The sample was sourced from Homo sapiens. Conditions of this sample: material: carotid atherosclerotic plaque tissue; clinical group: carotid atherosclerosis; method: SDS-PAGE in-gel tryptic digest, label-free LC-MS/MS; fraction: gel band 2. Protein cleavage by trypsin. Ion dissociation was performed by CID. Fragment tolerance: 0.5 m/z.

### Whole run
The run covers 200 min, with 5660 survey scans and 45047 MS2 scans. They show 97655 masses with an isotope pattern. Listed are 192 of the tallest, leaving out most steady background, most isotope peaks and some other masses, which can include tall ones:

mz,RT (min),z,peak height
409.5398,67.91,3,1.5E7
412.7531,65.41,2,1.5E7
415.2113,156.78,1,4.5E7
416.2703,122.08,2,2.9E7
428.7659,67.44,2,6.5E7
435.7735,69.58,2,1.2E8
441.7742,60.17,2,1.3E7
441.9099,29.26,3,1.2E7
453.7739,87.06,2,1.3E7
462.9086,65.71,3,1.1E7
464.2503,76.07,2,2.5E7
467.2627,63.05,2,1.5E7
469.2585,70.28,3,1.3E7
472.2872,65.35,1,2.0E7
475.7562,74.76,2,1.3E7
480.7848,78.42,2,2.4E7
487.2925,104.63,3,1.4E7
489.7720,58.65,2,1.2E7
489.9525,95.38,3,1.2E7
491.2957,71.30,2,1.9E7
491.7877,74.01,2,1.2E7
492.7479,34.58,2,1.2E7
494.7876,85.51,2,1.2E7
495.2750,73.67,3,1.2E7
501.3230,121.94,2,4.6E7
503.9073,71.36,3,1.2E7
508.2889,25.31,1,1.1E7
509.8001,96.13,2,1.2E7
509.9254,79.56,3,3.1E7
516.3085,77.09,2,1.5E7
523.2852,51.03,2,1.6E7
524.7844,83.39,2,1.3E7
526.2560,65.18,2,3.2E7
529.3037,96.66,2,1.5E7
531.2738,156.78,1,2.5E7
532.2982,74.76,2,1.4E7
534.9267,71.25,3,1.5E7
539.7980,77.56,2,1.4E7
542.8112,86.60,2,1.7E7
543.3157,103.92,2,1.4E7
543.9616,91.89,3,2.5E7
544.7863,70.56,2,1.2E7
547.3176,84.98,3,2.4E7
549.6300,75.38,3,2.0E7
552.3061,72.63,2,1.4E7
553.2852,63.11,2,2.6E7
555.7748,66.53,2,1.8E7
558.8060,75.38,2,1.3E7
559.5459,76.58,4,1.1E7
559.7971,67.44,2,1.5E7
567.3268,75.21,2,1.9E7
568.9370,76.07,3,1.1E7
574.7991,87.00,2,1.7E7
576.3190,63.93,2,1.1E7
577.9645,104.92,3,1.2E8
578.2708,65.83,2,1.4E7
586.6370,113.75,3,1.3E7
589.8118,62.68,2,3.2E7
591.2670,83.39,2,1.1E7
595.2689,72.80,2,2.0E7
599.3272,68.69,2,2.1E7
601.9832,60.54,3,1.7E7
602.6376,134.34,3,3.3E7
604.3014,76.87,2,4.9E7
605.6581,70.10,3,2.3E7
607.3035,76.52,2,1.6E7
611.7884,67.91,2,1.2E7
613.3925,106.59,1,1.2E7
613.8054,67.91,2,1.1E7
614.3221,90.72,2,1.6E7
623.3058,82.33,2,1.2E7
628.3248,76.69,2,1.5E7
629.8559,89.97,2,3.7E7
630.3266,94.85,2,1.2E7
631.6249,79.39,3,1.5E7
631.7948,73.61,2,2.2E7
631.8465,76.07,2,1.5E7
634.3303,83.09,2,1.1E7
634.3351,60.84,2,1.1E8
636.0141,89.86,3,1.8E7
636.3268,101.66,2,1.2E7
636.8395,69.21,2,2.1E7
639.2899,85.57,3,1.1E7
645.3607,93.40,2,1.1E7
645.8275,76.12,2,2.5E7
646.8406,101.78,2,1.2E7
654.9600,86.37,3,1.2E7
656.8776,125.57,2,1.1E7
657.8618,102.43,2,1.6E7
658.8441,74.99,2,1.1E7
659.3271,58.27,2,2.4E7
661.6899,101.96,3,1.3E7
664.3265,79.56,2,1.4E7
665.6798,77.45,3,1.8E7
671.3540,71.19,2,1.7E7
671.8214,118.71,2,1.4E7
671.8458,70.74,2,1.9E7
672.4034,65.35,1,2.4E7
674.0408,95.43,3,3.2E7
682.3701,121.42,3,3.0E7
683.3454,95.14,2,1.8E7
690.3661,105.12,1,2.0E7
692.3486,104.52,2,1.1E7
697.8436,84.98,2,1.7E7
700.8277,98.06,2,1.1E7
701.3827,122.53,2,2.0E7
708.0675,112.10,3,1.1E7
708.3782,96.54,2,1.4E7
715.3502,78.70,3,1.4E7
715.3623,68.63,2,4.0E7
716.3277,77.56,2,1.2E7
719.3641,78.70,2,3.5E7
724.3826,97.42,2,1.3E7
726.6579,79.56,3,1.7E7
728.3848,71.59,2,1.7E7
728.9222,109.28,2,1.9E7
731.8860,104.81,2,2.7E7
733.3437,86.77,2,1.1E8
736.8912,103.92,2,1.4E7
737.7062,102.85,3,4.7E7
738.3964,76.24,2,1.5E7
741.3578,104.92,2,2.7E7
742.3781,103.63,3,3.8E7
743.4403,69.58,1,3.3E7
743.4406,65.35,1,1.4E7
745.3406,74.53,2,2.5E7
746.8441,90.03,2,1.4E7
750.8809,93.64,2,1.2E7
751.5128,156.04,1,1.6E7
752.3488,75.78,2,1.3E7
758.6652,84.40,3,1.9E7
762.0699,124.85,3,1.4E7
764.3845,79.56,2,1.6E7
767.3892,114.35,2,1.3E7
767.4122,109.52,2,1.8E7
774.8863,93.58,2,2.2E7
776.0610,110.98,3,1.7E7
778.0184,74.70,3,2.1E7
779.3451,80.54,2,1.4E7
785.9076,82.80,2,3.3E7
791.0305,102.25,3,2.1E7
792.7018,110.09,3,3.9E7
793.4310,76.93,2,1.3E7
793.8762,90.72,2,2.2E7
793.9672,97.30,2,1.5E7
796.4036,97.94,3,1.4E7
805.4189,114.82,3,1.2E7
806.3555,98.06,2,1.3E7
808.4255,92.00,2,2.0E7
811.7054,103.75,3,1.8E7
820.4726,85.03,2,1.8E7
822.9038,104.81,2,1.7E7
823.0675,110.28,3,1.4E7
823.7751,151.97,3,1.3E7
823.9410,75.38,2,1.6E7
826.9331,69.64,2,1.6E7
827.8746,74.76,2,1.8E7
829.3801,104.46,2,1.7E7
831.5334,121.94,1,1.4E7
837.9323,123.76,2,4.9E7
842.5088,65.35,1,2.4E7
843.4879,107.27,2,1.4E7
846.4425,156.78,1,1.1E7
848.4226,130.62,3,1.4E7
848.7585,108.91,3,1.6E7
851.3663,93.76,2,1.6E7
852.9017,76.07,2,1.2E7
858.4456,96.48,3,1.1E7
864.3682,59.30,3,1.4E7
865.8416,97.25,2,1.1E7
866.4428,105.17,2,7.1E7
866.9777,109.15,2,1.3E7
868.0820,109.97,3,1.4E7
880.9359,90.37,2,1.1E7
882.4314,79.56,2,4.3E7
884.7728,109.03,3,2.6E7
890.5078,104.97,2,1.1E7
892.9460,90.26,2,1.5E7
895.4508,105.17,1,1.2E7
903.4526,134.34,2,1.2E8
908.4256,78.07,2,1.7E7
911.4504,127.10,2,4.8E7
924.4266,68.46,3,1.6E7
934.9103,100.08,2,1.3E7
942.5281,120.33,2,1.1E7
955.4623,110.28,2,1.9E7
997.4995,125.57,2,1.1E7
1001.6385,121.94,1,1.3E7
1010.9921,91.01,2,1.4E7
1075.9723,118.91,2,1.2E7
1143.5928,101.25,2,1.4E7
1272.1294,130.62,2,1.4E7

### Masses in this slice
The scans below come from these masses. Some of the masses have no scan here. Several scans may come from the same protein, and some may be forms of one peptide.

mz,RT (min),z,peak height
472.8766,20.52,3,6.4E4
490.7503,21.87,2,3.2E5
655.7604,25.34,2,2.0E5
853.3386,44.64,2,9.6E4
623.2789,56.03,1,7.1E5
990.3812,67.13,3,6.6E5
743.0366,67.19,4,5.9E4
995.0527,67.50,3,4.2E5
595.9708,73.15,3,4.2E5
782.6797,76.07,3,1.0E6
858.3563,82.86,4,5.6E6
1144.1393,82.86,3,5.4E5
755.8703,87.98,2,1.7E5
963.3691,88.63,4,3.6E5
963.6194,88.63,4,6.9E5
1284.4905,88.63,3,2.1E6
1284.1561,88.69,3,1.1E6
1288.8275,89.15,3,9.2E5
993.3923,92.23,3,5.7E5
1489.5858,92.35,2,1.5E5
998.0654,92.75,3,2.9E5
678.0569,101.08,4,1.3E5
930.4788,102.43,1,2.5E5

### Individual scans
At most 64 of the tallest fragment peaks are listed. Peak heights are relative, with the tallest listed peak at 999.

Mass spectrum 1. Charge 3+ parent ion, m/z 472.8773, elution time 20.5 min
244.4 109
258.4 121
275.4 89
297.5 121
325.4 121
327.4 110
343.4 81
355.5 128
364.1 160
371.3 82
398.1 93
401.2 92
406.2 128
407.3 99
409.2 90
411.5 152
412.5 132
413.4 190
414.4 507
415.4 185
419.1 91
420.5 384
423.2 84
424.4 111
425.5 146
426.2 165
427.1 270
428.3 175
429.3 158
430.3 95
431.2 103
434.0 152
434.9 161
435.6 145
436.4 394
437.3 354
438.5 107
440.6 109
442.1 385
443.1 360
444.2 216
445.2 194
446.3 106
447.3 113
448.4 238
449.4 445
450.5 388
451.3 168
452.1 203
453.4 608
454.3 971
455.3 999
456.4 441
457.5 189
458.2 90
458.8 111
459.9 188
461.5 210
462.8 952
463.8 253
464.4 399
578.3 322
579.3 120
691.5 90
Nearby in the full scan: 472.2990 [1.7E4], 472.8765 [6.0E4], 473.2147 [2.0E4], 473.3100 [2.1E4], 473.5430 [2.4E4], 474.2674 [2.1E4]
Peptide matches: {"KGHC[Carbamidomethyl]QDINEC[Carbamidomethyl]R": "leaning, 80%", "something else": "doubtful, 20%"}
Marked peaks: 420.5 b_7++ | 464.4 y_3+ | 578.3 y_4+ | 579.3 y_4+ 13C | 691.5 y_5+

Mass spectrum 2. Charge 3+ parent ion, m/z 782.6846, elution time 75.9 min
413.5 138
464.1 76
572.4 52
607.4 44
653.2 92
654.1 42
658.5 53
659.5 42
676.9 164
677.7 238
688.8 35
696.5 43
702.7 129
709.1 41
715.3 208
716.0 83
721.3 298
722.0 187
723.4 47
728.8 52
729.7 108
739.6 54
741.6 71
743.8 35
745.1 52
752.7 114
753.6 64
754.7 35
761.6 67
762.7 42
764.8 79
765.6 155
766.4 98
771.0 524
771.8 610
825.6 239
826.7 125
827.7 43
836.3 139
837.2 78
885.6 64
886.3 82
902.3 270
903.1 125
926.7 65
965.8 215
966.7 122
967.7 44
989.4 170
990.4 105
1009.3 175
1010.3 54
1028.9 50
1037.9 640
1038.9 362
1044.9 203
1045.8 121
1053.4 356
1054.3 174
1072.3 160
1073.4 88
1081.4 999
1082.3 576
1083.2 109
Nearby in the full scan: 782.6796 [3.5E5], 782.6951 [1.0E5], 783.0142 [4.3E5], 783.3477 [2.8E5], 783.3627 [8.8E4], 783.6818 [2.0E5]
Peptide matches: {"GQSGSC[Carbamidomethyl]VDVNEC[Propionamide]LTPGVC[Carbamidomethyl]AHGK": "leaning, 70%", "something else": "doubtful, 30%"}
Marked peaks: 413.5 y_8++ | 572.4 y_5+ | 607.4 y_11++ | 721.3 y_20+++ | 728.8 y_13++ | 825.6 y_8+ | 826.7 y_8+ 13C | 836.3 y_15++ | 885.6 y_16++ | 965.8 y_17++ | 1009.3 y_18++ | 1037.9 y_19++ | 1081.4 y_20++

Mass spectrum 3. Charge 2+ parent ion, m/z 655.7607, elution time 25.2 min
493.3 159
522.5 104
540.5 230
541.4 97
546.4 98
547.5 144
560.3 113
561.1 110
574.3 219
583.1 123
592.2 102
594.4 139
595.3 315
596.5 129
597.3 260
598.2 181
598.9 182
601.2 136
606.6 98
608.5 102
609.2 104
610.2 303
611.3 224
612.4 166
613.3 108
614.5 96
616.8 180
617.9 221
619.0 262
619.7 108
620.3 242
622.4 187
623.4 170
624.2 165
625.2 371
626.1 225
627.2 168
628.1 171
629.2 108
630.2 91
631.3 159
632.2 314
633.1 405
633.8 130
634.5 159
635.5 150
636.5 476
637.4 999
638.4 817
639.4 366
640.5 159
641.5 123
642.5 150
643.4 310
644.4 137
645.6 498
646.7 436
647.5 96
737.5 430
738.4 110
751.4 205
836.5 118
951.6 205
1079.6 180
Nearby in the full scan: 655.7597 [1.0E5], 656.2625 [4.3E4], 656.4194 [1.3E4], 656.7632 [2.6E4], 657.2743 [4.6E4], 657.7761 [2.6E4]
Peptide matches: {"GC[Propionamide]QDVDEC[Carbamidomethyl]ASR": "leaning, 75%", "something else": "doubtful, 25%"}
Marked peaks: 493.3 y_4+ | 574.3 b_5+ | 622.4 y_5+ | 737.5 y_6+ | 738.4 y_6+ 13C | 836.5 y_7+ | 951.6 y_8+ | 1079.6 y_9+

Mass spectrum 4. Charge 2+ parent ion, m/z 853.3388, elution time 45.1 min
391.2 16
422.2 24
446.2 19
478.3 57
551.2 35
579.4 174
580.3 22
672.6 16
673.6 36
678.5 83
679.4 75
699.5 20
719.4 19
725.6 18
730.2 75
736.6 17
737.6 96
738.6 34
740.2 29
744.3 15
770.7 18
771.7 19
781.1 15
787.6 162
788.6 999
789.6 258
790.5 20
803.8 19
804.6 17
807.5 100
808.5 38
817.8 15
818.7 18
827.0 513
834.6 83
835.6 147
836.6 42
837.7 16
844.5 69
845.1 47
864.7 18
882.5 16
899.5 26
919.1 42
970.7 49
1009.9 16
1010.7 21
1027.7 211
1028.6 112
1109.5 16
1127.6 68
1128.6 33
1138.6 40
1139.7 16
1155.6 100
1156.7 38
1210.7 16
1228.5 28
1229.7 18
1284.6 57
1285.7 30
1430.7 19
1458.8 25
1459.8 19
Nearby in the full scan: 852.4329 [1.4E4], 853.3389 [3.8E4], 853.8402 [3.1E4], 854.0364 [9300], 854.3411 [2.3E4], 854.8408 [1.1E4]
Peptide matches: {"C[Carbamidomethyl]SC[Propionamide]EQGYEVTSDEK": "fairly confident, 90%"}
Marked peaks: 422.2 b_3+ | 478.3 y_4+ | 551.2 b_4+ | 579.4 y_5+ | 580.3 y_5+ 13C | 678.5 y_6+ | 679.4 b_5+ | 730.2 y_12++ | 807.5 y_7+ | 808.5 y_7+ 13C | 844.5 prec-H2O++ | 899.5 b_7+ | 970.7 y_8+ | 1027.7 y_9+ | 1028.6 y_9+ 13C | 1127.6 b_9+ | 1128.6 b_9+ 13C | 1138.6 y_10-NH3+ | 1139.7 y_10-NH3+ 13C | 1155.6 y_10+ | 1156.7 y_10+ 13C | 1228.5 b_10+ | 1229.7 b_10+ 13C | 1284.6 y_11+ | 1285.7 y_11+ 13C | 1430.7 b_12+ | 1458.8 y_12+ | 1459.8 y_12+ 13C

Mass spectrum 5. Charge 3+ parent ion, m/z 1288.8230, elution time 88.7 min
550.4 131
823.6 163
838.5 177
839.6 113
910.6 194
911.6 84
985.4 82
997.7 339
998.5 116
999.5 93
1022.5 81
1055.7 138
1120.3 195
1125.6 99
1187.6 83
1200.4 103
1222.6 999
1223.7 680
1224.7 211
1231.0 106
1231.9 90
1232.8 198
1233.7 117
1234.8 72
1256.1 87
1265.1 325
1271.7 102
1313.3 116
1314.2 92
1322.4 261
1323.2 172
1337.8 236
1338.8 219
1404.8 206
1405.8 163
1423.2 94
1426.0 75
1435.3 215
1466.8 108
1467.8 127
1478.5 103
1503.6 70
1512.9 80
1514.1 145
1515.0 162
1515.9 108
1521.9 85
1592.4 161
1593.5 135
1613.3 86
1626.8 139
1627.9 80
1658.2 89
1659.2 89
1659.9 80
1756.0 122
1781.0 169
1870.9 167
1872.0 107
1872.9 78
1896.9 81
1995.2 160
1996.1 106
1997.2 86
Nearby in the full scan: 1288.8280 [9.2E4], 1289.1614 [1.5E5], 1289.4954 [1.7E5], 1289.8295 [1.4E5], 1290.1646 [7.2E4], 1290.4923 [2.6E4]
Peptide matches: no peptide assigned

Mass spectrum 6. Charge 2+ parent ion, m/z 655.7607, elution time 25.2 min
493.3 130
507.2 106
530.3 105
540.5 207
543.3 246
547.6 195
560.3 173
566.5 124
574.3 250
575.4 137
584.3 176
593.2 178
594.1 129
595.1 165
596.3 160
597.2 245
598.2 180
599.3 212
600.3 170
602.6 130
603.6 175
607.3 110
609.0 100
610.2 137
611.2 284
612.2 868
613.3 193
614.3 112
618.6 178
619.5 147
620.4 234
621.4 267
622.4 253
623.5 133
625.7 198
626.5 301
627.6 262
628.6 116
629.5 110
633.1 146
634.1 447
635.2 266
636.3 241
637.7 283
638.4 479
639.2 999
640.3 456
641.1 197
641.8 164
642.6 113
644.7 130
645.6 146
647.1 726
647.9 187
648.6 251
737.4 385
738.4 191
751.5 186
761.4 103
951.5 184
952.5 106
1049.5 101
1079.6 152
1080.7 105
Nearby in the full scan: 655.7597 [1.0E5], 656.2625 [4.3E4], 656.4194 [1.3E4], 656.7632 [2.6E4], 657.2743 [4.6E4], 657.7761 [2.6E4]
Peptide matches: {"GC[Propionamide]QDVDEC[Carbamidomethyl]ASR": "tentative, 40%", "something else": "tentative, 60%"}
Marked peaks: 493.3 y_4+ | 574.3 b_5+ | 647.1 prec-H2O++ | 737.4 y_6+ | 738.4 y_6+ 13C | 951.5 y_8+ | 952.5 y_8+ 13C | 1049.5 b_9+ | 1079.6 y_9+ | 1080.7 y_9+ 13C

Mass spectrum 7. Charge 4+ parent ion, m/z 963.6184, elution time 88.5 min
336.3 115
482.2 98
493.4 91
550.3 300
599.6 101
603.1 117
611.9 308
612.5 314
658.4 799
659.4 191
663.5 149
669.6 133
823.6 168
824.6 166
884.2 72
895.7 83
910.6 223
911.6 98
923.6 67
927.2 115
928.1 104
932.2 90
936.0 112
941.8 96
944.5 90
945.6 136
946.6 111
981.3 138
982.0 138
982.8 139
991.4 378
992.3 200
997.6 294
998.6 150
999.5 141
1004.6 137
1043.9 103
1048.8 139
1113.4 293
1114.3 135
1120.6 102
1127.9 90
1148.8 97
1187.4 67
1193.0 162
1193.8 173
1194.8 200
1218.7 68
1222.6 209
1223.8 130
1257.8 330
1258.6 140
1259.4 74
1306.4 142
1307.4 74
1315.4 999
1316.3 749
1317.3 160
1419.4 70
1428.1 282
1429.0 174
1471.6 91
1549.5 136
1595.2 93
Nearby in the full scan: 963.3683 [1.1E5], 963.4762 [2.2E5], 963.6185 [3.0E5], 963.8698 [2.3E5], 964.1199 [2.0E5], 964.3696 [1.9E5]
Peptide matches: {"DC[Carbamidomethyl]DGGYR[Deamidated]PSPLGDSC[Carbamidomethyl]EDVDEC[Carbamidomethyl]EDPQSSC[Carbamidomethyl]LGGEC[Carbamidomethyl]K": "leaning, 70%", "something else": "doubtful, 30%"}
Marked peaks: 493.4 y_4+ | 550.3 y_5+ | 611.9 y_11++ | 663.5 y_6+ | 669.6 y_12++ | 823.6 y_7+ | 910.6 y_8+ | 911.6 y_8+ 13C | 936.0 y_16++ | 982.8 b_18-H2O++ | 991.4 b_18++ | 997.6 y_9+ | 998.6 y_9+ 13C | 1193.8 b_21++ | 1257.8 b_22++ | 1315.4 b_23++ | 1419.4 b_25-H2O++ | 1428.1 b_25++ | 1471.6 b_26++ | 1595.2 b_28++

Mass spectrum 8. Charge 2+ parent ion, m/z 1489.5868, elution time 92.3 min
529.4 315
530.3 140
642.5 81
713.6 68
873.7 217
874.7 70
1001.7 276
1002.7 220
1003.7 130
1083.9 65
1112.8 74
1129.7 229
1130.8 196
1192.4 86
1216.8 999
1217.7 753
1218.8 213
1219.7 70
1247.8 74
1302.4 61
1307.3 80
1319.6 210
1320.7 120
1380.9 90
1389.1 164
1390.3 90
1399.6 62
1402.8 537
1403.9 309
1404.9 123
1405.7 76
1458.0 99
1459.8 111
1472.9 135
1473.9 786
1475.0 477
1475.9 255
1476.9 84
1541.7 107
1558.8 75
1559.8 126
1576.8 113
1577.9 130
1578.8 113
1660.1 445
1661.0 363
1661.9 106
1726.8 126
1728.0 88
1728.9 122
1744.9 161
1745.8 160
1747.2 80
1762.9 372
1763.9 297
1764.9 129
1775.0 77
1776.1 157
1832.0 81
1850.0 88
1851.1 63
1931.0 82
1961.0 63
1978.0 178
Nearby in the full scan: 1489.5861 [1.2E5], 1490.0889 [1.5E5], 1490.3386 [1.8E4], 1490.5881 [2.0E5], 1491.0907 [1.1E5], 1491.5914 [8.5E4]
Peptide matches: {"TTYTEC[Carbamidomethyl]C[Carbamidomethyl]C[Carbamidomethyl]QDGEAWSQQC[Carbamidomethyl]ALC[Carbamidomethyl]PPR": "confident, 99%"}
Marked peaks: 529.4 y_4+ | 530.3 y_4+ 13C | 642.5 y_5+ | 713.6 y_6+ | 873.7 y_7+ | 874.7 y_7+ 13C | 1001.7 y_8+ | 1002.7 y_8+ 13C | 1112.8 y_9-NH3+ | 1129.7 y_9+ | 1130.8 y_9+ 13C | 1192.4 y_19++ | 1216.8 y_10+ | 1217.7 y_10+ 13C | 1247.8 y_20-H2O++ | 1307.3 y_21++ | 1319.6 b_10+ | 1320.7 b_10+ 13C | 1402.8 y_11+ | 1403.9 y_11+ 13C | 1473.9 y_12+ | 1475.0 y_12+ 13C | 1558.8 b_13-H2O+ | 1576.8 b_13+ | 1577.9 b_13+ 13C | 1660.1 y_14+ | 1661.0 y_14+ 13C | 1762.9 b_14+ | 1763.9 b_14+ 13C | 1775.0 y_15+ | 1961.0 b_16-NH3+ | 1978.0 b_16+

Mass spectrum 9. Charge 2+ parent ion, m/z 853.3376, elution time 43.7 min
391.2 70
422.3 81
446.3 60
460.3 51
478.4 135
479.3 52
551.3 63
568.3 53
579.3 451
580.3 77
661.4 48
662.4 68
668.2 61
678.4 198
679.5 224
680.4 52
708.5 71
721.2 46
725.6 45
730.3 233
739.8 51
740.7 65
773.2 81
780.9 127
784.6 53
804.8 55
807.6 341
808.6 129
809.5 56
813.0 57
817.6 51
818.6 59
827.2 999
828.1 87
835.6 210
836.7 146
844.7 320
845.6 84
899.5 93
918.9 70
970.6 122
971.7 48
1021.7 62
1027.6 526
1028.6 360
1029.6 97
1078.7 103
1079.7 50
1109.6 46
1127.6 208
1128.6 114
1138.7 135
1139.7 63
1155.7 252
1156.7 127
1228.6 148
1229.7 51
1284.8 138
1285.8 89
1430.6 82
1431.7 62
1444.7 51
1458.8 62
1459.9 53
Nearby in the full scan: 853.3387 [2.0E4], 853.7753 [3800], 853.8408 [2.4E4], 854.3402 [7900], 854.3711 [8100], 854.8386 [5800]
The same precursor as scan 4. Recurring here: scan 4's y_6+, y_7+, y_8+, y_9+, y_10+, y_11+, y_12+ and y_12++.
Peptide matches: {"C[Carbamidomethyl]SC[Propionamide]EQGYEVTSDEK": "fairly confident, 90%"}
Marked peaks: 391.2 y_3+ | 422.3 b_3+ | 460.3 y_4-H2O+ | 478.4 y_4+ | 479.3 y_4+ 13C | 551.3 b_4+ | 579.3 y_5+ | 580.3 y_5+ 13C | 662.4 b_5-NH3+ | 678.4 y_6+ | 679.5 b_5+ | 680.4 b_5+ 13C | 708.5 a_6+ | 730.3 y_12++ | 807.6 y_7+ | 808.6 y_7+ 13C | 844.7 prec-H2O++ | 899.5 b_7+ | 970.6 y_8+ | 971.7 y_8+ 13C | 1027.6 y_9+ | 1028.6 y_9+ 13C | 1109.6 b_9-H2O+ | 1127.6 b_9+ | 1128.6 b_9+ 13C | 1138.7 y_10-NH3+ | 1139.7 y_10-NH3+ 13C | 1155.7 y_10+ | 1156.7 y_10+ 13C | 1228.6 b_10+ | 1229.7 b_10+ 13C | 1284.8 y_11+ | 1285.8 y_11+ 13C | 1430.6 b_12+ | 1431.7 b_12+ 13C | 1458.8 y_12+ | 1459.9 y_12+ 13C

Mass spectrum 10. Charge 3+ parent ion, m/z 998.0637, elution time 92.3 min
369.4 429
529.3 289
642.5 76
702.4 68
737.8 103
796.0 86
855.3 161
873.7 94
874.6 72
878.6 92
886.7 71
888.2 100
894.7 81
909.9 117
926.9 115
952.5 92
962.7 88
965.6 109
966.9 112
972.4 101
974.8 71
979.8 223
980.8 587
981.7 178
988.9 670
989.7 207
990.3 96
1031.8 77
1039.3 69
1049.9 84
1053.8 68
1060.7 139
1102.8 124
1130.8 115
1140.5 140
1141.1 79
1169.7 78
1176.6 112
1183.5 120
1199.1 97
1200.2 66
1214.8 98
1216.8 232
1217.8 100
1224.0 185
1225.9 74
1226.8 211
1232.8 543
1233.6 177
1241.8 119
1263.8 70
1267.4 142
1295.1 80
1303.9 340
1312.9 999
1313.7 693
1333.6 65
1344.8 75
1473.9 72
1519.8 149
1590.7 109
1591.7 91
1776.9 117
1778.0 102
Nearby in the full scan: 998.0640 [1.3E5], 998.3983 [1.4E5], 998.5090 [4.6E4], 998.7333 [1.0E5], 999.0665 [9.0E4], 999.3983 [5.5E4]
Compared with scan 8, the neutral mass is about 14.01 Da heavier. Shared peaks include scan 8's y_4+, y_5+, y_7+, y_10+ and y_12+. Moved by the same mass, divided by the ion's charge: scan 8's b_10+ to 1333.6, b_13+ to 1590.7, b_14+ to 1776.9, y_19++ to 1199.1.
Peptide matches: {"TTYTEC[Carbamidomethyl]C[Propionamide]C[Carbamidomethyl]QDGEAWSQQC[Carbamidomethyl]ALC[Carbamidomethyl]PPR": "leaning, 70%", "something else": "doubtful, 30%"}
Marked peaks: 369.4 y_3+ | 529.3 y_4+ | 642.5 y_5+ | 737.8 y_12++ | 796.0 b_13++ | 873.7 y_7+ | 888.2 y_15++ | 1060.7 b_17++ | 1140.5 b_18++ | 1199.1 y_19++ | 1216.8 y_10+ | 1217.8 y_10+ 13C | 1232.8 b_20++ | 1263.8 y_20++ | 1303.9 b_21-H2O++ | 1312.9 b_21++ | 1333.6 b_10+ | 1473.9 y_12+ | 1519.8 b_12+ | 1590.7 b_13+ | 1591.7 b_13+ 13C | 1776.9 b_14+ | 1778.0 b_14+ 13C

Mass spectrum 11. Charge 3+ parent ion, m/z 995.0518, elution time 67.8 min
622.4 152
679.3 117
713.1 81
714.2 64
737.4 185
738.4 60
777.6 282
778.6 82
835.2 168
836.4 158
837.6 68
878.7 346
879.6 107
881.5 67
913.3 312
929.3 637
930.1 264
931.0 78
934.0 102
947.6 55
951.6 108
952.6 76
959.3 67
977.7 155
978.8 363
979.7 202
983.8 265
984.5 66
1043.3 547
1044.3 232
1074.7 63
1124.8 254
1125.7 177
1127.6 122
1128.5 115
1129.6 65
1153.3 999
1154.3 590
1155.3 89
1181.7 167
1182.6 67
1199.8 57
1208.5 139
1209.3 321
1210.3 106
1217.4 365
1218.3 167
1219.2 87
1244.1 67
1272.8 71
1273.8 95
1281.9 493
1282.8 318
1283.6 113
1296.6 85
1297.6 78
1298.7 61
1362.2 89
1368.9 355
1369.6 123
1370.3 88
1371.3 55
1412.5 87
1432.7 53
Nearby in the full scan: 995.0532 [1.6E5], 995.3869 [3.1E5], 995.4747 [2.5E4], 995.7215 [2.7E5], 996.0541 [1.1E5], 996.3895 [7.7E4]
Peptide matches: {"C[Carbamidomethyl]SC[Propionamide]EQGYEVTSDEKGC[Carbamidomethyl]QDVDEC[Carbamidomethyl]ASR": "fairly confident, 85%", "something else": "doubtful, 15%"}
Marked peaks: 622.4 y_5+ | 679.3 b_5+ | 713.1 y_12++ | 737.4 y_6+ | 738.4 y_6+ 13C | 777.6 y_13++ | 835.2 y_14++ or b_14-H2O++ | 878.7 y_15++ | 929.3 y_16++ | 951.6 y_8+ | 952.6 y_8+ 13C | 978.8 y_17++ | 1043.3 y_18++ | 1074.7 b_18++ | 1124.8 y_19++ | 1153.3 y_20++ | 1181.7 b_20++ | 1217.4 y_21++ | 1281.9 y_22++ | 1296.6 y_11+ | 1297.6 y_11+ 13C | 1368.9 y_23++ | 1412.5 y_24++ or b_12-H2O+

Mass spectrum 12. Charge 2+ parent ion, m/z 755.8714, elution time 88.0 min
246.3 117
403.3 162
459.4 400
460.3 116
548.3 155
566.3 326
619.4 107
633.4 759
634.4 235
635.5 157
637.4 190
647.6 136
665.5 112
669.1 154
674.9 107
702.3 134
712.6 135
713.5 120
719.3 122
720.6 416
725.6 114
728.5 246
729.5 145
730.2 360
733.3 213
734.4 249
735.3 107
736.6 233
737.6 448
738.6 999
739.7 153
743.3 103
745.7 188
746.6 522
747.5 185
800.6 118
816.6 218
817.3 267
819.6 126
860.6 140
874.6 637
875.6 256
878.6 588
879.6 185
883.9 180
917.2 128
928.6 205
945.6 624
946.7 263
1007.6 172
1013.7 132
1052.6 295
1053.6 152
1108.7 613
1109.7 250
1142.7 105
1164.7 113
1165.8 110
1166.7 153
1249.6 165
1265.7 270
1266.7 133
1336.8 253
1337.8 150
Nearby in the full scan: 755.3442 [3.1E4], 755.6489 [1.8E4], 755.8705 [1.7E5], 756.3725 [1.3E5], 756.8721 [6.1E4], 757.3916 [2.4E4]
Peptide matches: {"SSEVYAQLC[Propionamide]NVAR": "fairly confident, 90%"}
Marked peaks: 246.3 y_2+ | 403.3 b_4+ | 459.4 y_4+ | 460.3 y_4+ 13C | 548.3 b_5-H2O+ | 566.3 b_5+ | 619.4 b_6-H2O+ | 633.4 y_5+ | 634.4 y_5+ 13C | 637.4 b_6+ | 669.1 y_11++ | 712.6 y_12++ | 746.6 y_6+ | 747.5 y_6+ 13C | 860.6 b_8-H2O+ | 874.6 y_7+ | 875.6 y_7+ 13C | 878.6 b_8+ | 879.6 b_8+ 13C | 928.6 y_8-NH3+ | 945.6 y_8+ | 946.7 y_8+ 13C | 1052.6 b_9+ | 1053.6 b_9+ 13C | 1108.7 y_9+ | 1109.7 y_9+ 13C | 1166.7 b_10+ | 1265.7 b_11+ | 1266.7 b_11+ 13C | 1336.8 y_11+ or b_12+

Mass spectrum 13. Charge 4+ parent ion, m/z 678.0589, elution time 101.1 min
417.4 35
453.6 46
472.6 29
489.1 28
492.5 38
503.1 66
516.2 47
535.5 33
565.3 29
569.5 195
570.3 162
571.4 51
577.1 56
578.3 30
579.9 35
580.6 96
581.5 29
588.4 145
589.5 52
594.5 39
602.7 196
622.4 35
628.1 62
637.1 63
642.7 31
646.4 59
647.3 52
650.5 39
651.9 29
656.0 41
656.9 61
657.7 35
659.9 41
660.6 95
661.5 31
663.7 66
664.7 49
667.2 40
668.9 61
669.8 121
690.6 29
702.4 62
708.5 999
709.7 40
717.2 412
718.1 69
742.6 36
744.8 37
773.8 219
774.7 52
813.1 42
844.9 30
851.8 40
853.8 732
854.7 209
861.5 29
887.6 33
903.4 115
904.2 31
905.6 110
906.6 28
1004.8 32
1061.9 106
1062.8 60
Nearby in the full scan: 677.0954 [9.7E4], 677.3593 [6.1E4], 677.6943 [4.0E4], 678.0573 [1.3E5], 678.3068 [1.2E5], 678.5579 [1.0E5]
Peptide matches: {"C[Carbamidomethyl]LNTVPGYVC[Carbamidomethyl]LC[Carbamidomethyl]NPGFHYDASHK": "confident, 99%"}
Marked peaks: 569.5 y_14+++ | 588.4 b_5+ | 589.5 b_5+ 13C | 602.7 y_15+++ | 708.5 y_18+++ | 717.2 y_12++ | 742.6 b_7+ | 773.8 y_13++ | 853.8 y_14++ or b_15++ | 903.4 y_15++ | 905.6 b_8+ | 906.6 b_8+ 13C | 1061.9 y_18++

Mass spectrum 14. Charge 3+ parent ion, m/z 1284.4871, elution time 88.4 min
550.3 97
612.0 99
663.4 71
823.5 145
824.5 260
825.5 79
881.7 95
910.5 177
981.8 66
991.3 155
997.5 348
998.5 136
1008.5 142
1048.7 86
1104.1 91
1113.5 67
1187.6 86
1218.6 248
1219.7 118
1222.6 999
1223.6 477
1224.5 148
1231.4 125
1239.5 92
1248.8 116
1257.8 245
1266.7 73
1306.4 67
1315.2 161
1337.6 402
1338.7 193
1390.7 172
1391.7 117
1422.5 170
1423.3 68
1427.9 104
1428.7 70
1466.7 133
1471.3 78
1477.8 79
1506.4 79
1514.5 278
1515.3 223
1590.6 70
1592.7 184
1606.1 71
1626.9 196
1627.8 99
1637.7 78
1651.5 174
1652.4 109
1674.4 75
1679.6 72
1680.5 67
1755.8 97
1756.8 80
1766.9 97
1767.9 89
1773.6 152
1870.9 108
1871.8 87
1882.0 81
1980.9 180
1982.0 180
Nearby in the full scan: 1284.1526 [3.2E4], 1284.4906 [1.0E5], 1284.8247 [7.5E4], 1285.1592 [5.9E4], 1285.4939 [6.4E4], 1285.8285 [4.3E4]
Peptide matches: {"DC[Carbamidomethyl]DGGYRPSPLGDSC[Carbamidomethyl]EDVDEC[Carbamidomethyl]EDPQ[Deamidated]SSC[Carbamidomethyl]LGGEC[Carbamidomethyl]K": "tentative, 50%", "DC[Carbamidomethyl]DGGYR[Deamidated]PSPLGDSC[Carbamidomethyl]EDVDEC[Carbamidomethyl]EDPQSSC[Carbamidomethyl]LGGEC[Carbamidomethyl]K": "doubtful, 5%", "something else": "tentative, 45%"}
The site of the modification is ambiguous.
Marked peaks for the leading candidate: 550.3 y_5+ | 663.4 y_6+ | 823.5 y_7+ | 824.5 b_7+ | 825.5 b_7+ 13C | 910.5 y_8+ | 997.5 y_9+ | 998.5 y_9+ 13C | 1008.5 b_9+ | 1048.7 b_19++ | 1104.1 b_20-H2O++ | 1218.6 b_11+ | 1219.7 b_11+ 13C | 1222.6 y_21-H2O++ | 1223.6 y_11+ | 1224.5 y_11+ 13C | 1231.4 y_21++ | 1248.8 b_22-H2O++ | 1257.8 b_22++ | 1315.2 b_23++ | 1338.7 y_12+ | 1390.7 b_13+ | 1391.7 b_13+ 13C | 1422.5 y_25++ | 1477.8 b_14+ | 1592.7 y_28++ | 1637.7 b_15+ | 1651.5 b_29++ | 1674.4 y_29++ | 1766.9 b_16+ | 1767.9 b_16+ 13C | 1773.6 b_32++ | 1980.9 b_18+ | 1982.0 b_18+ 13C

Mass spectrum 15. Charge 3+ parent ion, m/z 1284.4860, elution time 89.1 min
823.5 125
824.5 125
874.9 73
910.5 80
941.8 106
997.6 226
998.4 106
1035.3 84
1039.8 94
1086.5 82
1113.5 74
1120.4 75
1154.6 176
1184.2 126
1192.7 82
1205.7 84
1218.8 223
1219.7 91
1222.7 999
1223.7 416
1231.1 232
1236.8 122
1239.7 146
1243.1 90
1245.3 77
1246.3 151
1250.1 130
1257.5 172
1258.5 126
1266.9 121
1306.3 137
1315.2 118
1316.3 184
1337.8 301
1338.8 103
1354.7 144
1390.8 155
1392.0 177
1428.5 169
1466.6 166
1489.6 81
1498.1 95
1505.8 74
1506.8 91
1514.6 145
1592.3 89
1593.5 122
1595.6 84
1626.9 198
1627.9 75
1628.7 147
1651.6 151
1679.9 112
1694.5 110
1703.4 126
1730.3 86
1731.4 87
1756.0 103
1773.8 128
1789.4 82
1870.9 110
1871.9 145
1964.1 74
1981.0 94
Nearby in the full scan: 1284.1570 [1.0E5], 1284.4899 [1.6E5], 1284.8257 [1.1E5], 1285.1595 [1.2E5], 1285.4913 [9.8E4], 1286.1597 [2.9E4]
Peptide matches: {"DC[Carbamidomethyl]DGGYRPSPLGDSC[Carbamidomethyl]EDVDEC[Carbamidomethyl]EDPQSSC[Carbamidomethyl]LGGEC[Carbamidomethyl]K with an M+1 precursor": "doubtful, 25%", "DC[Carbamidomethyl]DGGYRPSPLGDSC[Carbamidomethyl]EDVDEC[Carbamidomethyl]EDPQ[Deamidated]SSC[Carbamidomethyl]LGGEC[Carbamidomethyl]K": "doubtful, 20%", "something else": "tentative, 55%"}
The 1 Da shift has two readings: isotope or deamidation.
Marked peaks for the leading candidate: 823.5 y_7+ | 910.5 y_8+ | 941.8 b_17++ | 997.6 y_9+ | 998.4 y_9+ 13C | 1039.8 b_19-H2O++ | 1154.6 y_31+++ | 1184.2 b_21-H2O++ | 1205.7 y_11-NH3+ | 1218.8 b_11+ | 1219.7 b_11+ 13C | 1222.7 y_11+ | 1223.7 y_11+ 13C | 1231.1 y_21++ | 1246.3 y_33+++ | 1257.5 b_22++ | 1306.3 b_23-H2O++ | 1315.2 b_23++ | 1337.8 y_12+ | 1338.8 y_12+ 13C | 1354.7 b_24-H2O++ | 1390.8 b_13+ | 1592.3 y_28++ | 1626.9 y_14+ | 1627.9 y_14+ 13C | 1651.6 b_29++ | 1679.9 b_30++ | 1870.9 y_16+ | 1871.9 y_16+ 13C | 1981.0 b_18+

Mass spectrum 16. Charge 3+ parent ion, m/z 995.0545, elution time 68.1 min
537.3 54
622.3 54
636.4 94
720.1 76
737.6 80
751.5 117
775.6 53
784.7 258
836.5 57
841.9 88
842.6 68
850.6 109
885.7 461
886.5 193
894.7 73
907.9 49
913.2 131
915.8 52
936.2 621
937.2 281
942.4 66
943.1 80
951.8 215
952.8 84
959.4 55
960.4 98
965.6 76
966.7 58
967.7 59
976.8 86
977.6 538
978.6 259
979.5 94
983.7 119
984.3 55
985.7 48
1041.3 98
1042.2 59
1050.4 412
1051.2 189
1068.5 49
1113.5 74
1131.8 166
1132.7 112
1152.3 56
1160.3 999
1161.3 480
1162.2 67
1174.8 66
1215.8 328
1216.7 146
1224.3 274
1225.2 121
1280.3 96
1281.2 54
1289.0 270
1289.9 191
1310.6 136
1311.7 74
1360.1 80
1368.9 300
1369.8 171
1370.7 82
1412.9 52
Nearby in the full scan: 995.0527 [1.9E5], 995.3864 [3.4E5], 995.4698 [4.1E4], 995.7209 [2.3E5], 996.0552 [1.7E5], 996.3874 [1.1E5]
Peptide matches: {"C[Carbamidomethyl]SC[Carbamidomethyl]EQGYEVTSDEKGC[Carbamidomethyl]QDVDEC[Propionamide]ASR": "leaning, 70%", "something else": "doubtful, 30%"}
Marked peaks: 537.3 b_4+ | 636.4 y_5+ | 720.1 y_12++ | 751.5 y_6+ | 775.6 y_13-H2O++ | 784.7 y_13++ | 841.9 y_14++ | 850.6 y_7+ | 885.7 y_15++ | 913.2 y_23+++ | 936.2 y_16++ | 965.6 y_8+ | 966.7 y_8+ 13C | 985.7 y_17++ | 1050.4 y_18++ | 1113.5 b_9+ | 1131.8 y_19++ | 1160.3 y_20++ | 1174.8 b_20++ | 1224.3 y_21++ | 1289.0 y_22++ | 1310.6 y_11+ | 1311.7 y_11+ 13C | 1368.9 y_23++

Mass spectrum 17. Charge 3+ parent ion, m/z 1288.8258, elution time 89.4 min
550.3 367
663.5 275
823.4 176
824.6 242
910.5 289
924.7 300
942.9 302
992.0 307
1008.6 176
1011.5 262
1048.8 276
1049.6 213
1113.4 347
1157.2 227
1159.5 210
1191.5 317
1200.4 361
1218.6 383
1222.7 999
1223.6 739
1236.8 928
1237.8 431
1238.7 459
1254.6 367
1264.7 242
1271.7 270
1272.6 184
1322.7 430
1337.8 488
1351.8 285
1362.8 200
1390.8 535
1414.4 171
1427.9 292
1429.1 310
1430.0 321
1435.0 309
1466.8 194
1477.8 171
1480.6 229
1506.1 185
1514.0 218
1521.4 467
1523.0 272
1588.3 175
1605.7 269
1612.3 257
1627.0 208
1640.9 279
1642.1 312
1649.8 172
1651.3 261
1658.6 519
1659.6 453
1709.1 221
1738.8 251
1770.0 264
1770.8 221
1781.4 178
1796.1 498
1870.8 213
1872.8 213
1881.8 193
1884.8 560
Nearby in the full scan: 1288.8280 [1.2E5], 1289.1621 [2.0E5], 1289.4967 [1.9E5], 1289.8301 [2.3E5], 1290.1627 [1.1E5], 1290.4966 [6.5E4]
Peptide matches: {"DC[Carbamidomethyl]DGGYRPSPLGDSC[Carbamidomethyl]EDVDEC[Carbamidomethyl]E[Methyl]DPQSSC[Carbamidomethyl]LGGEC[Carbamidomethyl]K": "doubtful, 35%", "DC[Carbamidomethyl]DGGYRPSPLGDSC[Carbamidomethyl]EDVDEC[Carbamidomethyl]ED[Methyl]PQSSC[Carbamidomethyl]LGGEC[Carbamidomethyl]K": "doubtful, 20%", "DC[Carbamidomethyl]DGGYRPSPLGDSC[Carbamidomethyl]EDVDE[Methyl]C[Carbamidomethyl]EDPQSSC[Carbamidomethyl]LGGEC[Carbamidomethyl]K": "doubtful, 15%", "DC[Carbamidomethyl]DGGYRPSPLGDSC[Carbamidomethyl]EDVD[Methyl]EC[Carbamidomethyl]EDPQSSC[Carbamidomethyl]LGGEC[Carbamidomethyl]K": "doubtful, 10%", "something else": "doubtful, 20%"}
The site of the modification is ambiguous.
Marked peaks for the leading candidate: 550.3 y_5+ | 663.5 y_6+ | 823.4 y_7+ | 824.6 b_7+ | 910.5 y_8+ | 942.9 y_16++ | 1008.6 b_9+ | 1048.8 b_19++ | 1218.6 b_11+ | 1222.7 y_11+ | 1223.6 y_11+ 13C | 1264.7 b_22++ | 1337.8 y_12+ | 1390.8 b_13+ | 1429.1 y_25++ | 1435.0 b_25++ | 1477.8 b_14+ | 1480.6 y_13+ | 1521.4 y_27++ | 1640.9 y_14+ | 1658.6 b_29++ | 1738.8 a_16+ | 1770.0 y_15+ | 1770.8 b_32-H2O++ | 1881.8 b_17+ | 1884.8 y_16+

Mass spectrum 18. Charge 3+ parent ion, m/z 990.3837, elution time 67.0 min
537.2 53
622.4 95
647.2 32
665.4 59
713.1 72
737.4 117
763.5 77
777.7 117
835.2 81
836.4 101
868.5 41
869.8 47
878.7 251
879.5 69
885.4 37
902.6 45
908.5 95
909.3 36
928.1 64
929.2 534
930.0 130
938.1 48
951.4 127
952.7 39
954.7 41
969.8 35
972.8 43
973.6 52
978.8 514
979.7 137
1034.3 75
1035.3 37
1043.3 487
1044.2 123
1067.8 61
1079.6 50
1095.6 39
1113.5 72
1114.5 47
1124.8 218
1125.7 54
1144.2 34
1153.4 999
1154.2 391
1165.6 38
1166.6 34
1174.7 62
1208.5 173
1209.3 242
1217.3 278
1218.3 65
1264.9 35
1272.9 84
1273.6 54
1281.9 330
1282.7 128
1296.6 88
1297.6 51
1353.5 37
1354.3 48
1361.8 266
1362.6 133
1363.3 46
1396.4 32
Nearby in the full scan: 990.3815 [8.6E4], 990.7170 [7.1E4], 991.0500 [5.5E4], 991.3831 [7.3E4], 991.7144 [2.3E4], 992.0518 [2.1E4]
Relative to scan 11, the neutral mass is about 14.00 Da lighter. Recurring here: that scan's y_15++, y_16++, y_17++, y_18++, y_19++, y_20++, y_21++ and y_22++. Moved by the same mass, divided by the ion's charge: scan 11's b_20++ to 1174.7, y_23++ to 1361.8.
Peptide matches: {"C[Carbamidomethyl]SC[Carbamidomethyl]EQGYEVTSDEKGC[Carbamidomethyl]QDVDEC[Carbamidomethyl]ASR": "confident, 99%"}
Marked peaks: 537.2 b_4+ | 622.4 y_5+ | 713.1 y_12++ | 737.4 y_6+ | 777.7 y_13++ | 835.2 y_14++ | 836.4 y_7+ | 878.7 y_15++ | 885.4 b_7+ | 929.2 y_16++ | 951.4 y_8+ | 978.8 y_17++ | 1043.3 y_18++ | 1079.6 y_9+ | 1113.5 b_9+ | 1114.5 b_9+ 13C | 1124.8 y_19++ | 1153.4 y_20++ | 1174.7 b_20++ | 1217.3 y_21++ | 1281.9 y_22++ | 1296.6 y_11+ | 1297.6 y_11+ 13C | 1361.8 y_23++

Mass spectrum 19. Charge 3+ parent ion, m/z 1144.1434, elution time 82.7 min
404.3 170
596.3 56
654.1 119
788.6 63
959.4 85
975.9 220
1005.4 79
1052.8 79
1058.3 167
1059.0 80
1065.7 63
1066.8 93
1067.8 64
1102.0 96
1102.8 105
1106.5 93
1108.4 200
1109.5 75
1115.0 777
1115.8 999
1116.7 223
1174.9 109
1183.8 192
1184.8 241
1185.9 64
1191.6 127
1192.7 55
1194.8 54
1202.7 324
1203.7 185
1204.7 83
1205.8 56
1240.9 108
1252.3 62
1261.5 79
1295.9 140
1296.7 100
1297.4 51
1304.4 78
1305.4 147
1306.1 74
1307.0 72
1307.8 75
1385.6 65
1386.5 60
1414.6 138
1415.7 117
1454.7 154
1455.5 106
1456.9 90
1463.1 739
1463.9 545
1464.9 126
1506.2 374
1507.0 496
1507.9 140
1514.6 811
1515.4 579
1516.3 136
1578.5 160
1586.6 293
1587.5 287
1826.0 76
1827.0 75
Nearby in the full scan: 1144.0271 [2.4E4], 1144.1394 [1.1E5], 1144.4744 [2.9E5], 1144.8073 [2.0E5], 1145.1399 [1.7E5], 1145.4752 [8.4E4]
Peptide matches: {"C[Carbamidomethyl]VC[Carbamidomethyl]SPGYQLHPSQAYC[Carbamidomethyl]TDDNEC[Carbamidomethyl]LRDPC[Carbamidomethyl]K": "confident, 99%"}
Marked peaks: 404.3 y_3+ | 596.3 y_9++ | 654.1 y_10++ | 788.6 y_6+ | 959.4 y_15++ | 975.9 y_24+++ | 1005.4 b_17++ | 1065.7 b_9+ | 1066.8 y_17++ | 1115.0 y_18++ | 1183.8 y_19++ | 1191.6 y_9+ | 1192.7 y_9+ 13C | 1202.7 b_10+ | 1203.7 b_10+ 13C | 1304.4 y_21++ | 1385.6 y_22++ | 1456.9 b_24++ | 1463.1 y_24++ | 1506.2 y_25++ | 1586.6 y_26++

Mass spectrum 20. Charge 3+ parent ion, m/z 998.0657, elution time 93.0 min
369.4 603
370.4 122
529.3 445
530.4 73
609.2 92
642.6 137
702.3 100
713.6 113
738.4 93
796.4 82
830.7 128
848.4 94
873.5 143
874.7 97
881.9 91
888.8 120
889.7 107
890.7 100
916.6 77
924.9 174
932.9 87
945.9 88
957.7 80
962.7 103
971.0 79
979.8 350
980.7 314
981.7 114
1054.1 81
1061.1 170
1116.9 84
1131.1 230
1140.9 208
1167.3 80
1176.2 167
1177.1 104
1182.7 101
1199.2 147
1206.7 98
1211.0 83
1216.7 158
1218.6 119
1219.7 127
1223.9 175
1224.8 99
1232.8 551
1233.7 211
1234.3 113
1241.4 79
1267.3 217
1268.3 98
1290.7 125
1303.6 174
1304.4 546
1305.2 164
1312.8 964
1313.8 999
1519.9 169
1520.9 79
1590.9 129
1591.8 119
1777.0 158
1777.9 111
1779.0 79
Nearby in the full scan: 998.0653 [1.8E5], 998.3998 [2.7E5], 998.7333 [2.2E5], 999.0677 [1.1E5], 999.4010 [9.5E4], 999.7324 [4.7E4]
Relative to scan 8, this peptide measures about 14.02 Da heavier. The peaks in common include scan 8's y_4+, y_5+, y_6+, y_7+ and y_10+. Shifted by that mass, divided by the ion's charge: scan 8's b_13+ to 1590.9, b_14+ to 1777.0, y_19++ to 1199.2, y_21++ to 1313.8.
Peptide matches: {"TTYTEC[Carbamidomethyl]C[Carbamidomethyl]C[Propionamide]QDGEAWSQQC[Carbamidomethyl]ALC[Carbamidomethyl]PPR": "leaning, 70%", "something else": "doubtful, 30%"}
Marked peaks: 369.4 y_3+ | 370.4 y_3+ 13C | 529.3 y_4+ | 530.4 y_4+ 13C | 609.2 y_10++ | 642.6 y_5+ | 702.3 y_11++ | 713.6 y_6+ | 738.4 b_6-H2O+ | 830.7 y_14++ | 873.5 y_7+ | 916.6 b_7+ | 1167.3 b_19-H2O++ | 1176.2 b_19++ | 1199.2 y_19++ | 1216.7 y_10+ | 1218.6 b_9+ | 1223.9 b_20-H2O++ | 1232.8 b_20++ | 1312.8 b_21++ | 1313.8 y_21++ | 1519.9 b_12+ | 1520.9 b_12+ 13C | 1590.9 b_13+ | 1591.8 b_13+ 13C | 1777.0 b_14+ | 1777.9 b_14+ 13C

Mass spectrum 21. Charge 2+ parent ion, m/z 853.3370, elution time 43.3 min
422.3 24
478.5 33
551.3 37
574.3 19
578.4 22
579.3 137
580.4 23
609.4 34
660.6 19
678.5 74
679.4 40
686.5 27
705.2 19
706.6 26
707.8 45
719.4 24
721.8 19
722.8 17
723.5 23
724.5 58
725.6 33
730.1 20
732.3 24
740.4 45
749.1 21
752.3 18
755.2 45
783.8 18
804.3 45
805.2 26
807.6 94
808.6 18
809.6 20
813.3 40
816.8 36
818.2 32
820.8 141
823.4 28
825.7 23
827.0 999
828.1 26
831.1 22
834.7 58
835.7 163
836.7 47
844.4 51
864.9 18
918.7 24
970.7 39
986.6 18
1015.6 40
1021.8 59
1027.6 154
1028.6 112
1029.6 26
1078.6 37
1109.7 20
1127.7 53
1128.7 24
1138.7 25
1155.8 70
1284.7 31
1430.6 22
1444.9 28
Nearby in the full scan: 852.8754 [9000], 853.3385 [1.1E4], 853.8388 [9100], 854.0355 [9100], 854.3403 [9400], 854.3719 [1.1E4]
Same precursor as scan 9 and at about the same time. A modification may sit on another residue here, which would move the fragments between the two sites. The peaks in common include scan 9's y_4+, y_5+, y_6+, y_7+, y_8+, y_9+, y_10+ and y_11+.
Peptide matches: {"C[Propionamide]SC[Carbamidomethyl]EQGYEVTSDEK": "leaning, 75%", "something else": "doubtful, 25%"}
Marked peaks: 422.3 b_3+ | 478.5 y_4+ | 551.3 b_4+ | 579.3 y_5+ | 580.4 y_5+ 13C | 678.5 y_6+ | 679.4 b_5+ | 719.4 b_6-NH3+ | 807.6 y_7+ | 808.6 y_7+ 13C | 970.7 y_8+ | 1027.6 y_9+ | 1028.6 b_8+ | 1029.6 b_8+ 13C | 1127.7 b_9+ | 1128.7 b_9+ 13C | 1138.7 y_10-NH3+ | 1155.8 y_10+ | 1284.7 y_11+ | 1430.6 b_12+ | 1444.9 y_12+

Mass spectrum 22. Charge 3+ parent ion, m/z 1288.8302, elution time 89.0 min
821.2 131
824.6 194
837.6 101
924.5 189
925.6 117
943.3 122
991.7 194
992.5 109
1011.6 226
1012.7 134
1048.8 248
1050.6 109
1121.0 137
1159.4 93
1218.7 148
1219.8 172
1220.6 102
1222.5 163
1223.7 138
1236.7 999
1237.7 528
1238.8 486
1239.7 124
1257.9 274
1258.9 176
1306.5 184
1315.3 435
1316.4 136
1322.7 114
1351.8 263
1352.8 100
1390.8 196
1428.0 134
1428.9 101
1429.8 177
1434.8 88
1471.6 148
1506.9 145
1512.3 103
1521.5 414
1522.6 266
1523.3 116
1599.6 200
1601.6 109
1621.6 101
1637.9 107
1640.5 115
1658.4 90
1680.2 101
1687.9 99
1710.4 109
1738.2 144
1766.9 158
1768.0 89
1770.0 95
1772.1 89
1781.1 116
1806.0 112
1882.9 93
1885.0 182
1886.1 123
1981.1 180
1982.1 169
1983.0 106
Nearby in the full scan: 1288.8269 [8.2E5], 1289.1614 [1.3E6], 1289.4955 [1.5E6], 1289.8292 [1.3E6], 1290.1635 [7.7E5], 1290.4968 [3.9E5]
Peptide matches: {"DC[Carbamidomethyl]DGGYRPSPLGDSC[Carbamidomethyl]EDVDEC[Carbamidomethyl]EDPQSSC[Propionamide]LGGEC[Carbamidomethyl]K": "fairly confident, 85%", "something else": "doubtful, 15%"}
Marked peaks: 821.2 y_14++ | 824.6 b_7+ | 837.6 y_7+ | 924.5 y_8+ | 925.6 y_8+ 13C | 943.3 y_16++ | 1011.6 y_9+ | 1012.7 y_9+ 13C | 1048.8 b_19++ | 1218.7 b_11+ | 1236.7 y_11+ | 1237.7 y_11+ 13C | 1257.9 b_22++ | 1315.3 b_23++ | 1351.8 y_12+ | 1352.8 y_12+ 13C | 1390.8 b_13+ | 1428.0 b_25++ | 1521.5 y_27++ | 1599.6 y_28++ | 1637.9 b_15+ | 1658.4 b_29++ | 1766.9 b_16+ | 1768.0 b_16+ 13C | 1770.0 y_15+ | 1885.0 y_16+ | 1886.1 y_16+ 13C | 1981.1 b_18+ | 1982.1 b_18+ 13C

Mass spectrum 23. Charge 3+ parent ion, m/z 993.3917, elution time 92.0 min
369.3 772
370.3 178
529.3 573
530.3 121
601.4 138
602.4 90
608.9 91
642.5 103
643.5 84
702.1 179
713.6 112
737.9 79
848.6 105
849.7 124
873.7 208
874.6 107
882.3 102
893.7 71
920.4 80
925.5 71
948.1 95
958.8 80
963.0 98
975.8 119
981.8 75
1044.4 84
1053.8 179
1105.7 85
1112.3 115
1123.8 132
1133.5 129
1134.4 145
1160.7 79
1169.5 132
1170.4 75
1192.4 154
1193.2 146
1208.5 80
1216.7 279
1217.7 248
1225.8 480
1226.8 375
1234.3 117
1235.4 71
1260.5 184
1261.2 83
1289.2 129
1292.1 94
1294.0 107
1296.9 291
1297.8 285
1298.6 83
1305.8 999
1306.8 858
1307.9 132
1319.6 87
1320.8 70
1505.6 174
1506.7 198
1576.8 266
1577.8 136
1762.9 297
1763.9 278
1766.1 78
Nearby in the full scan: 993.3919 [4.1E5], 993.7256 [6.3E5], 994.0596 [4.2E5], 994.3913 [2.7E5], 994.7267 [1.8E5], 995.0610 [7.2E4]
The same neutral mass as scan 8, in a different charge state and at about the same time. Recurring here: that scan's b_13+, b_14+, y_4+, y_5+, y_6+, y_7+, y_10+ and y_19++.
Peptide matches: {"TTYTEC[Carbamidomethyl]C[Carbamidomethyl]C[Carbamidomethyl]QDGEAWSQQC[Carbamidomethyl]ALC[Carbamidomethyl]PPR": "confident, 99%"}
Marked peaks: 369.3 y_3+ | 370.3 y_3+ 13C | 529.3 y_4+ | 530.3 y_4+ 13C | 608.9 y_10++ | 642.5 y_5+ | 702.1 y_11++ | 713.6 y_6+ | 873.7 y_7+ | 874.6 y_7+ 13C | 925.5 b_15++ | 1053.8 b_17++ | 1112.3 y_18++ | 1133.5 b_18++ | 1192.4 y_19++ | 1216.7 y_10+ | 1217.7 y_10+ 13C | 1225.8 b_20++ | 1296.9 b_21-H2O++ | 1305.8 b_21++ | 1319.6 b_10+ | 1505.6 b_12+ | 1506.7 b_12+ 13C | 1576.8 b_13+ | 1577.8 b_13+ 13C | 1762.9 b_14+ | 1763.9 b_14+ 13C

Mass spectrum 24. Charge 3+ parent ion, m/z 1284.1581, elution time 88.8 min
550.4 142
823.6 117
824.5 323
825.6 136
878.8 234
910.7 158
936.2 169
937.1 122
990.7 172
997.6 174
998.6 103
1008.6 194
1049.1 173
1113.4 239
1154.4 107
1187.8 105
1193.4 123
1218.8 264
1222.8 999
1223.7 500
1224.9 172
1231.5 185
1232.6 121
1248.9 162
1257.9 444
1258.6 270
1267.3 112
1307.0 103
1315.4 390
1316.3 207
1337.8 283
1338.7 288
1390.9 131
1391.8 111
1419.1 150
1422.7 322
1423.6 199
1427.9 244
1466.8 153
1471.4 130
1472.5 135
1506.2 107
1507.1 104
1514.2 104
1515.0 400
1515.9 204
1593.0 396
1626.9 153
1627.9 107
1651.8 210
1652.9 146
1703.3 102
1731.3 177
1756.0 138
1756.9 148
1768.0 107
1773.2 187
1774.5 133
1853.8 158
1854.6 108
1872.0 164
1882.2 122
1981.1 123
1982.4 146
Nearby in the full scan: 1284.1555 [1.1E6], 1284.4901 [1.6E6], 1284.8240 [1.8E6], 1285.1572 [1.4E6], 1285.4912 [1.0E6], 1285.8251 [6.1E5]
Relative to scan 22, the neutral mass is about 14.02 Da lighter. Recurring here: that scan's b_7+, b_11+, b_13+, b_18+, b_22++, b_23++ and b_25++. Shifted by that mass: that scan's y_7+ to 823.6, y_8+ to 910.7, y_9+ to 997.6, y_11+ to 1222.8, y_12+ to 1337.8.
Peptide matches: {"DC[Carbamidomethyl]DGGYRPSPLGDSC[Carbamidomethyl]EDVDEC[Carbamidomethyl]EDPQSSC[Carbamidomethyl]LGGEC[Carbamidomethyl]K": "fairly confident, 90%"}
Marked peaks: 550.4 y_5+ | 823.6 y_7+ | 824.5 b_7+ | 825.6 b_7+ 13C | 910.7 y_8+ | 936.2 y_16++ | 997.6 y_9+ | 998.6 y_9+ 13C | 1008.6 b_9+ | 1113.4 b_20++ | 1154.4 y_31+++ | 1187.8 y_20++ | 1193.4 b_21++ | 1218.8 b_11+ | 1222.8 y_11+ | 1223.7 y_11+ 13C | 1248.9 b_22-H2O++ | 1257.9 b_22++ | 1258.6 b_12-NH3+ | 1315.4 b_23++ | 1337.8 y_12+ | 1338.7 y_12+ 13C | 1390.9 b_13+ | 1391.8 b_13+ 13C | 1427.9 b_25++ | 1466.8 y_13+ | 1471.4 b_26++ | 1514.2 y_27++ | 1515.0 b_27++ | 1626.9 y_14+ | 1627.9 y_14+ 13C | 1756.0 y_15+ | 1756.9 y_15+ 13C | 1773.2 b_32++ | 1981.1 b_18+

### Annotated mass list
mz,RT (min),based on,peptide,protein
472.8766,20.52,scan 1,KGHC[Carbamidomethyl]QDINEC[Carbamidomethyl]R (uncertain),"LTBP2, if the peptide is right"
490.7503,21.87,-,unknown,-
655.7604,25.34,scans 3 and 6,GC[Propionamide]QDVDEC[Carbamidomethyl]ASR (uncertain),"LTBP2, if the peptide is right"
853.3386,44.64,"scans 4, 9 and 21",C[Carbamidomethyl]SC[Propionamide]EQGYEVTSDEK,LTBP2
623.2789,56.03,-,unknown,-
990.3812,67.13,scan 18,C[Carbamidomethyl]SC[Carbamidomethyl]EQGYEVTSDEKGC[Carbamidomethyl]QDVDEC[Carbamidomethyl]ASR,LTBP2
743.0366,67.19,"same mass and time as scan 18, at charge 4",C[Carbamidomethyl]SC[Carbamidomethyl]EQGYEVTSDEKGC[Carbamidomethyl]QDVDEC[Carbamidomethyl]ASR,LTBP2
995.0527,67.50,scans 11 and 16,C[Carbamidomethyl]SC[Propionamide]EQGYEVTSDEKGC[Carbamidomethyl]QDVDEC[Carbamidomethyl]ASR,LTBP2
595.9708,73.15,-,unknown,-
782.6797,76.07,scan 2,GQSGSC[Carbamidomethyl]VDVNEC[Propionamide]LTPGVC[Carbamidomethyl]AHGK (uncertain),"LTBP2, if the peptide is right"
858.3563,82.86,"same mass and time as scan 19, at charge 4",C[Carbamidomethyl]VC[Carbamidomethyl]SPGYQLHPSQAYC[Carbamidomethyl]TDDNEC[Carbamidomethyl]LRDPC[Carbamidomethyl]K,LTBP2
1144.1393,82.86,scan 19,C[Carbamidomethyl]VC[Carbamidomethyl]SPGYQLHPSQAYC[Carbamidomethyl]TDDNEC[Carbamidomethyl]LRDPC[Carbamidomethyl]K,LTBP2
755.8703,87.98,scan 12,SSEVYAQLC[Propionamide]NVAR,LTBP2
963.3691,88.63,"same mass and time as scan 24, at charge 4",DC[Carbamidomethyl]DGGYRPSPLGDSC[Carbamidomethyl]EDVDEC[Carbamidomethyl]EDPQSSC[Carbamidomethyl]LGGEC[Carbamidomethyl]K,LTBP2
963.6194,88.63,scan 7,DC[Carbamidomethyl]DGGYR[Deamidated]PSPLGDSC[Carbamidomethyl]EDVDEC[Carbamidomethyl]EDPQSSC[Carbamidomethyl]LGGEC[Carbamidomethyl]K (uncertain),"LTBP2, if the peptide is right"
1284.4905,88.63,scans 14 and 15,DC[Carbamidomethyl]DGGYRPSPLGDSC[Carbamidomethyl]EDVDEC[Carbamidomethyl]EDPQ[Deamidated]SSC[Carbamidomethyl]LGGEC[Carbamidomethyl]K (uncertain),"LTBP2, if the peptide is right"
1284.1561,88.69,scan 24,DC[Carbamidomethyl]DGGYRPSPLGDSC[Carbamidomethyl]EDVDEC[Carbamidomethyl]EDPQSSC[Carbamidomethyl]LGGEC[Carbamidomethyl]K,LTBP2
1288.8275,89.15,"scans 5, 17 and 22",DC[Carbamidomethyl]DGGYRPSPLGDSC[Carbamidomethyl]EDVDEC[Carbamidomethyl]EDPQSSC[Propionamide]LGGEC[Carbamidomethyl]K,LTBP2
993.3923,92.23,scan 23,TTYTEC[Carbamidomethyl]C[Carbamidomethyl]C[Carbamidomethyl]QDGEAWSQQC[Carbamidomethyl]ALC[Carbamidomethyl]PPR,LTBP2
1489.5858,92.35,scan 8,TTYTEC[Carbamidomethyl]C[Carbamidomethyl]C[Carbamidomethyl]QDGEAWSQQC[Carbamidomethyl]ALC[Carbamidomethyl]PPR,LTBP2
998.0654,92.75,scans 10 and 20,TTYTEC[Carbamidomethyl]C[Propionamide]C[Carbamidomethyl]QDGEAWSQQC[Carbamidomethyl]ALC[Carbamidomethyl]PPR (uncertain),"LTBP2, if the peptide is right"
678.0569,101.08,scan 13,C[Carbamidomethyl]LNTVPGYVC[Carbamidomethyl]LC[Carbamidomethyl]NPGFHYDASHK,LTBP2
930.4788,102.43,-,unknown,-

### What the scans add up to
- Scans 4, 8, 9, 11, 12, 13, 18, 19, 22, 23 and 24: 7 peptides of Latent-transforming growth factor beta-binding protein 2 (LTBP2, Q14767). These scans cover residues 870-897, 1034-1058, 1119-1152, 1502-1524 and 1604-1640 of its 1821 residues. Scans 1, 2, 3, 6, 7, 10, 14, 15, 16, 17, 20 and 21 may belong here too.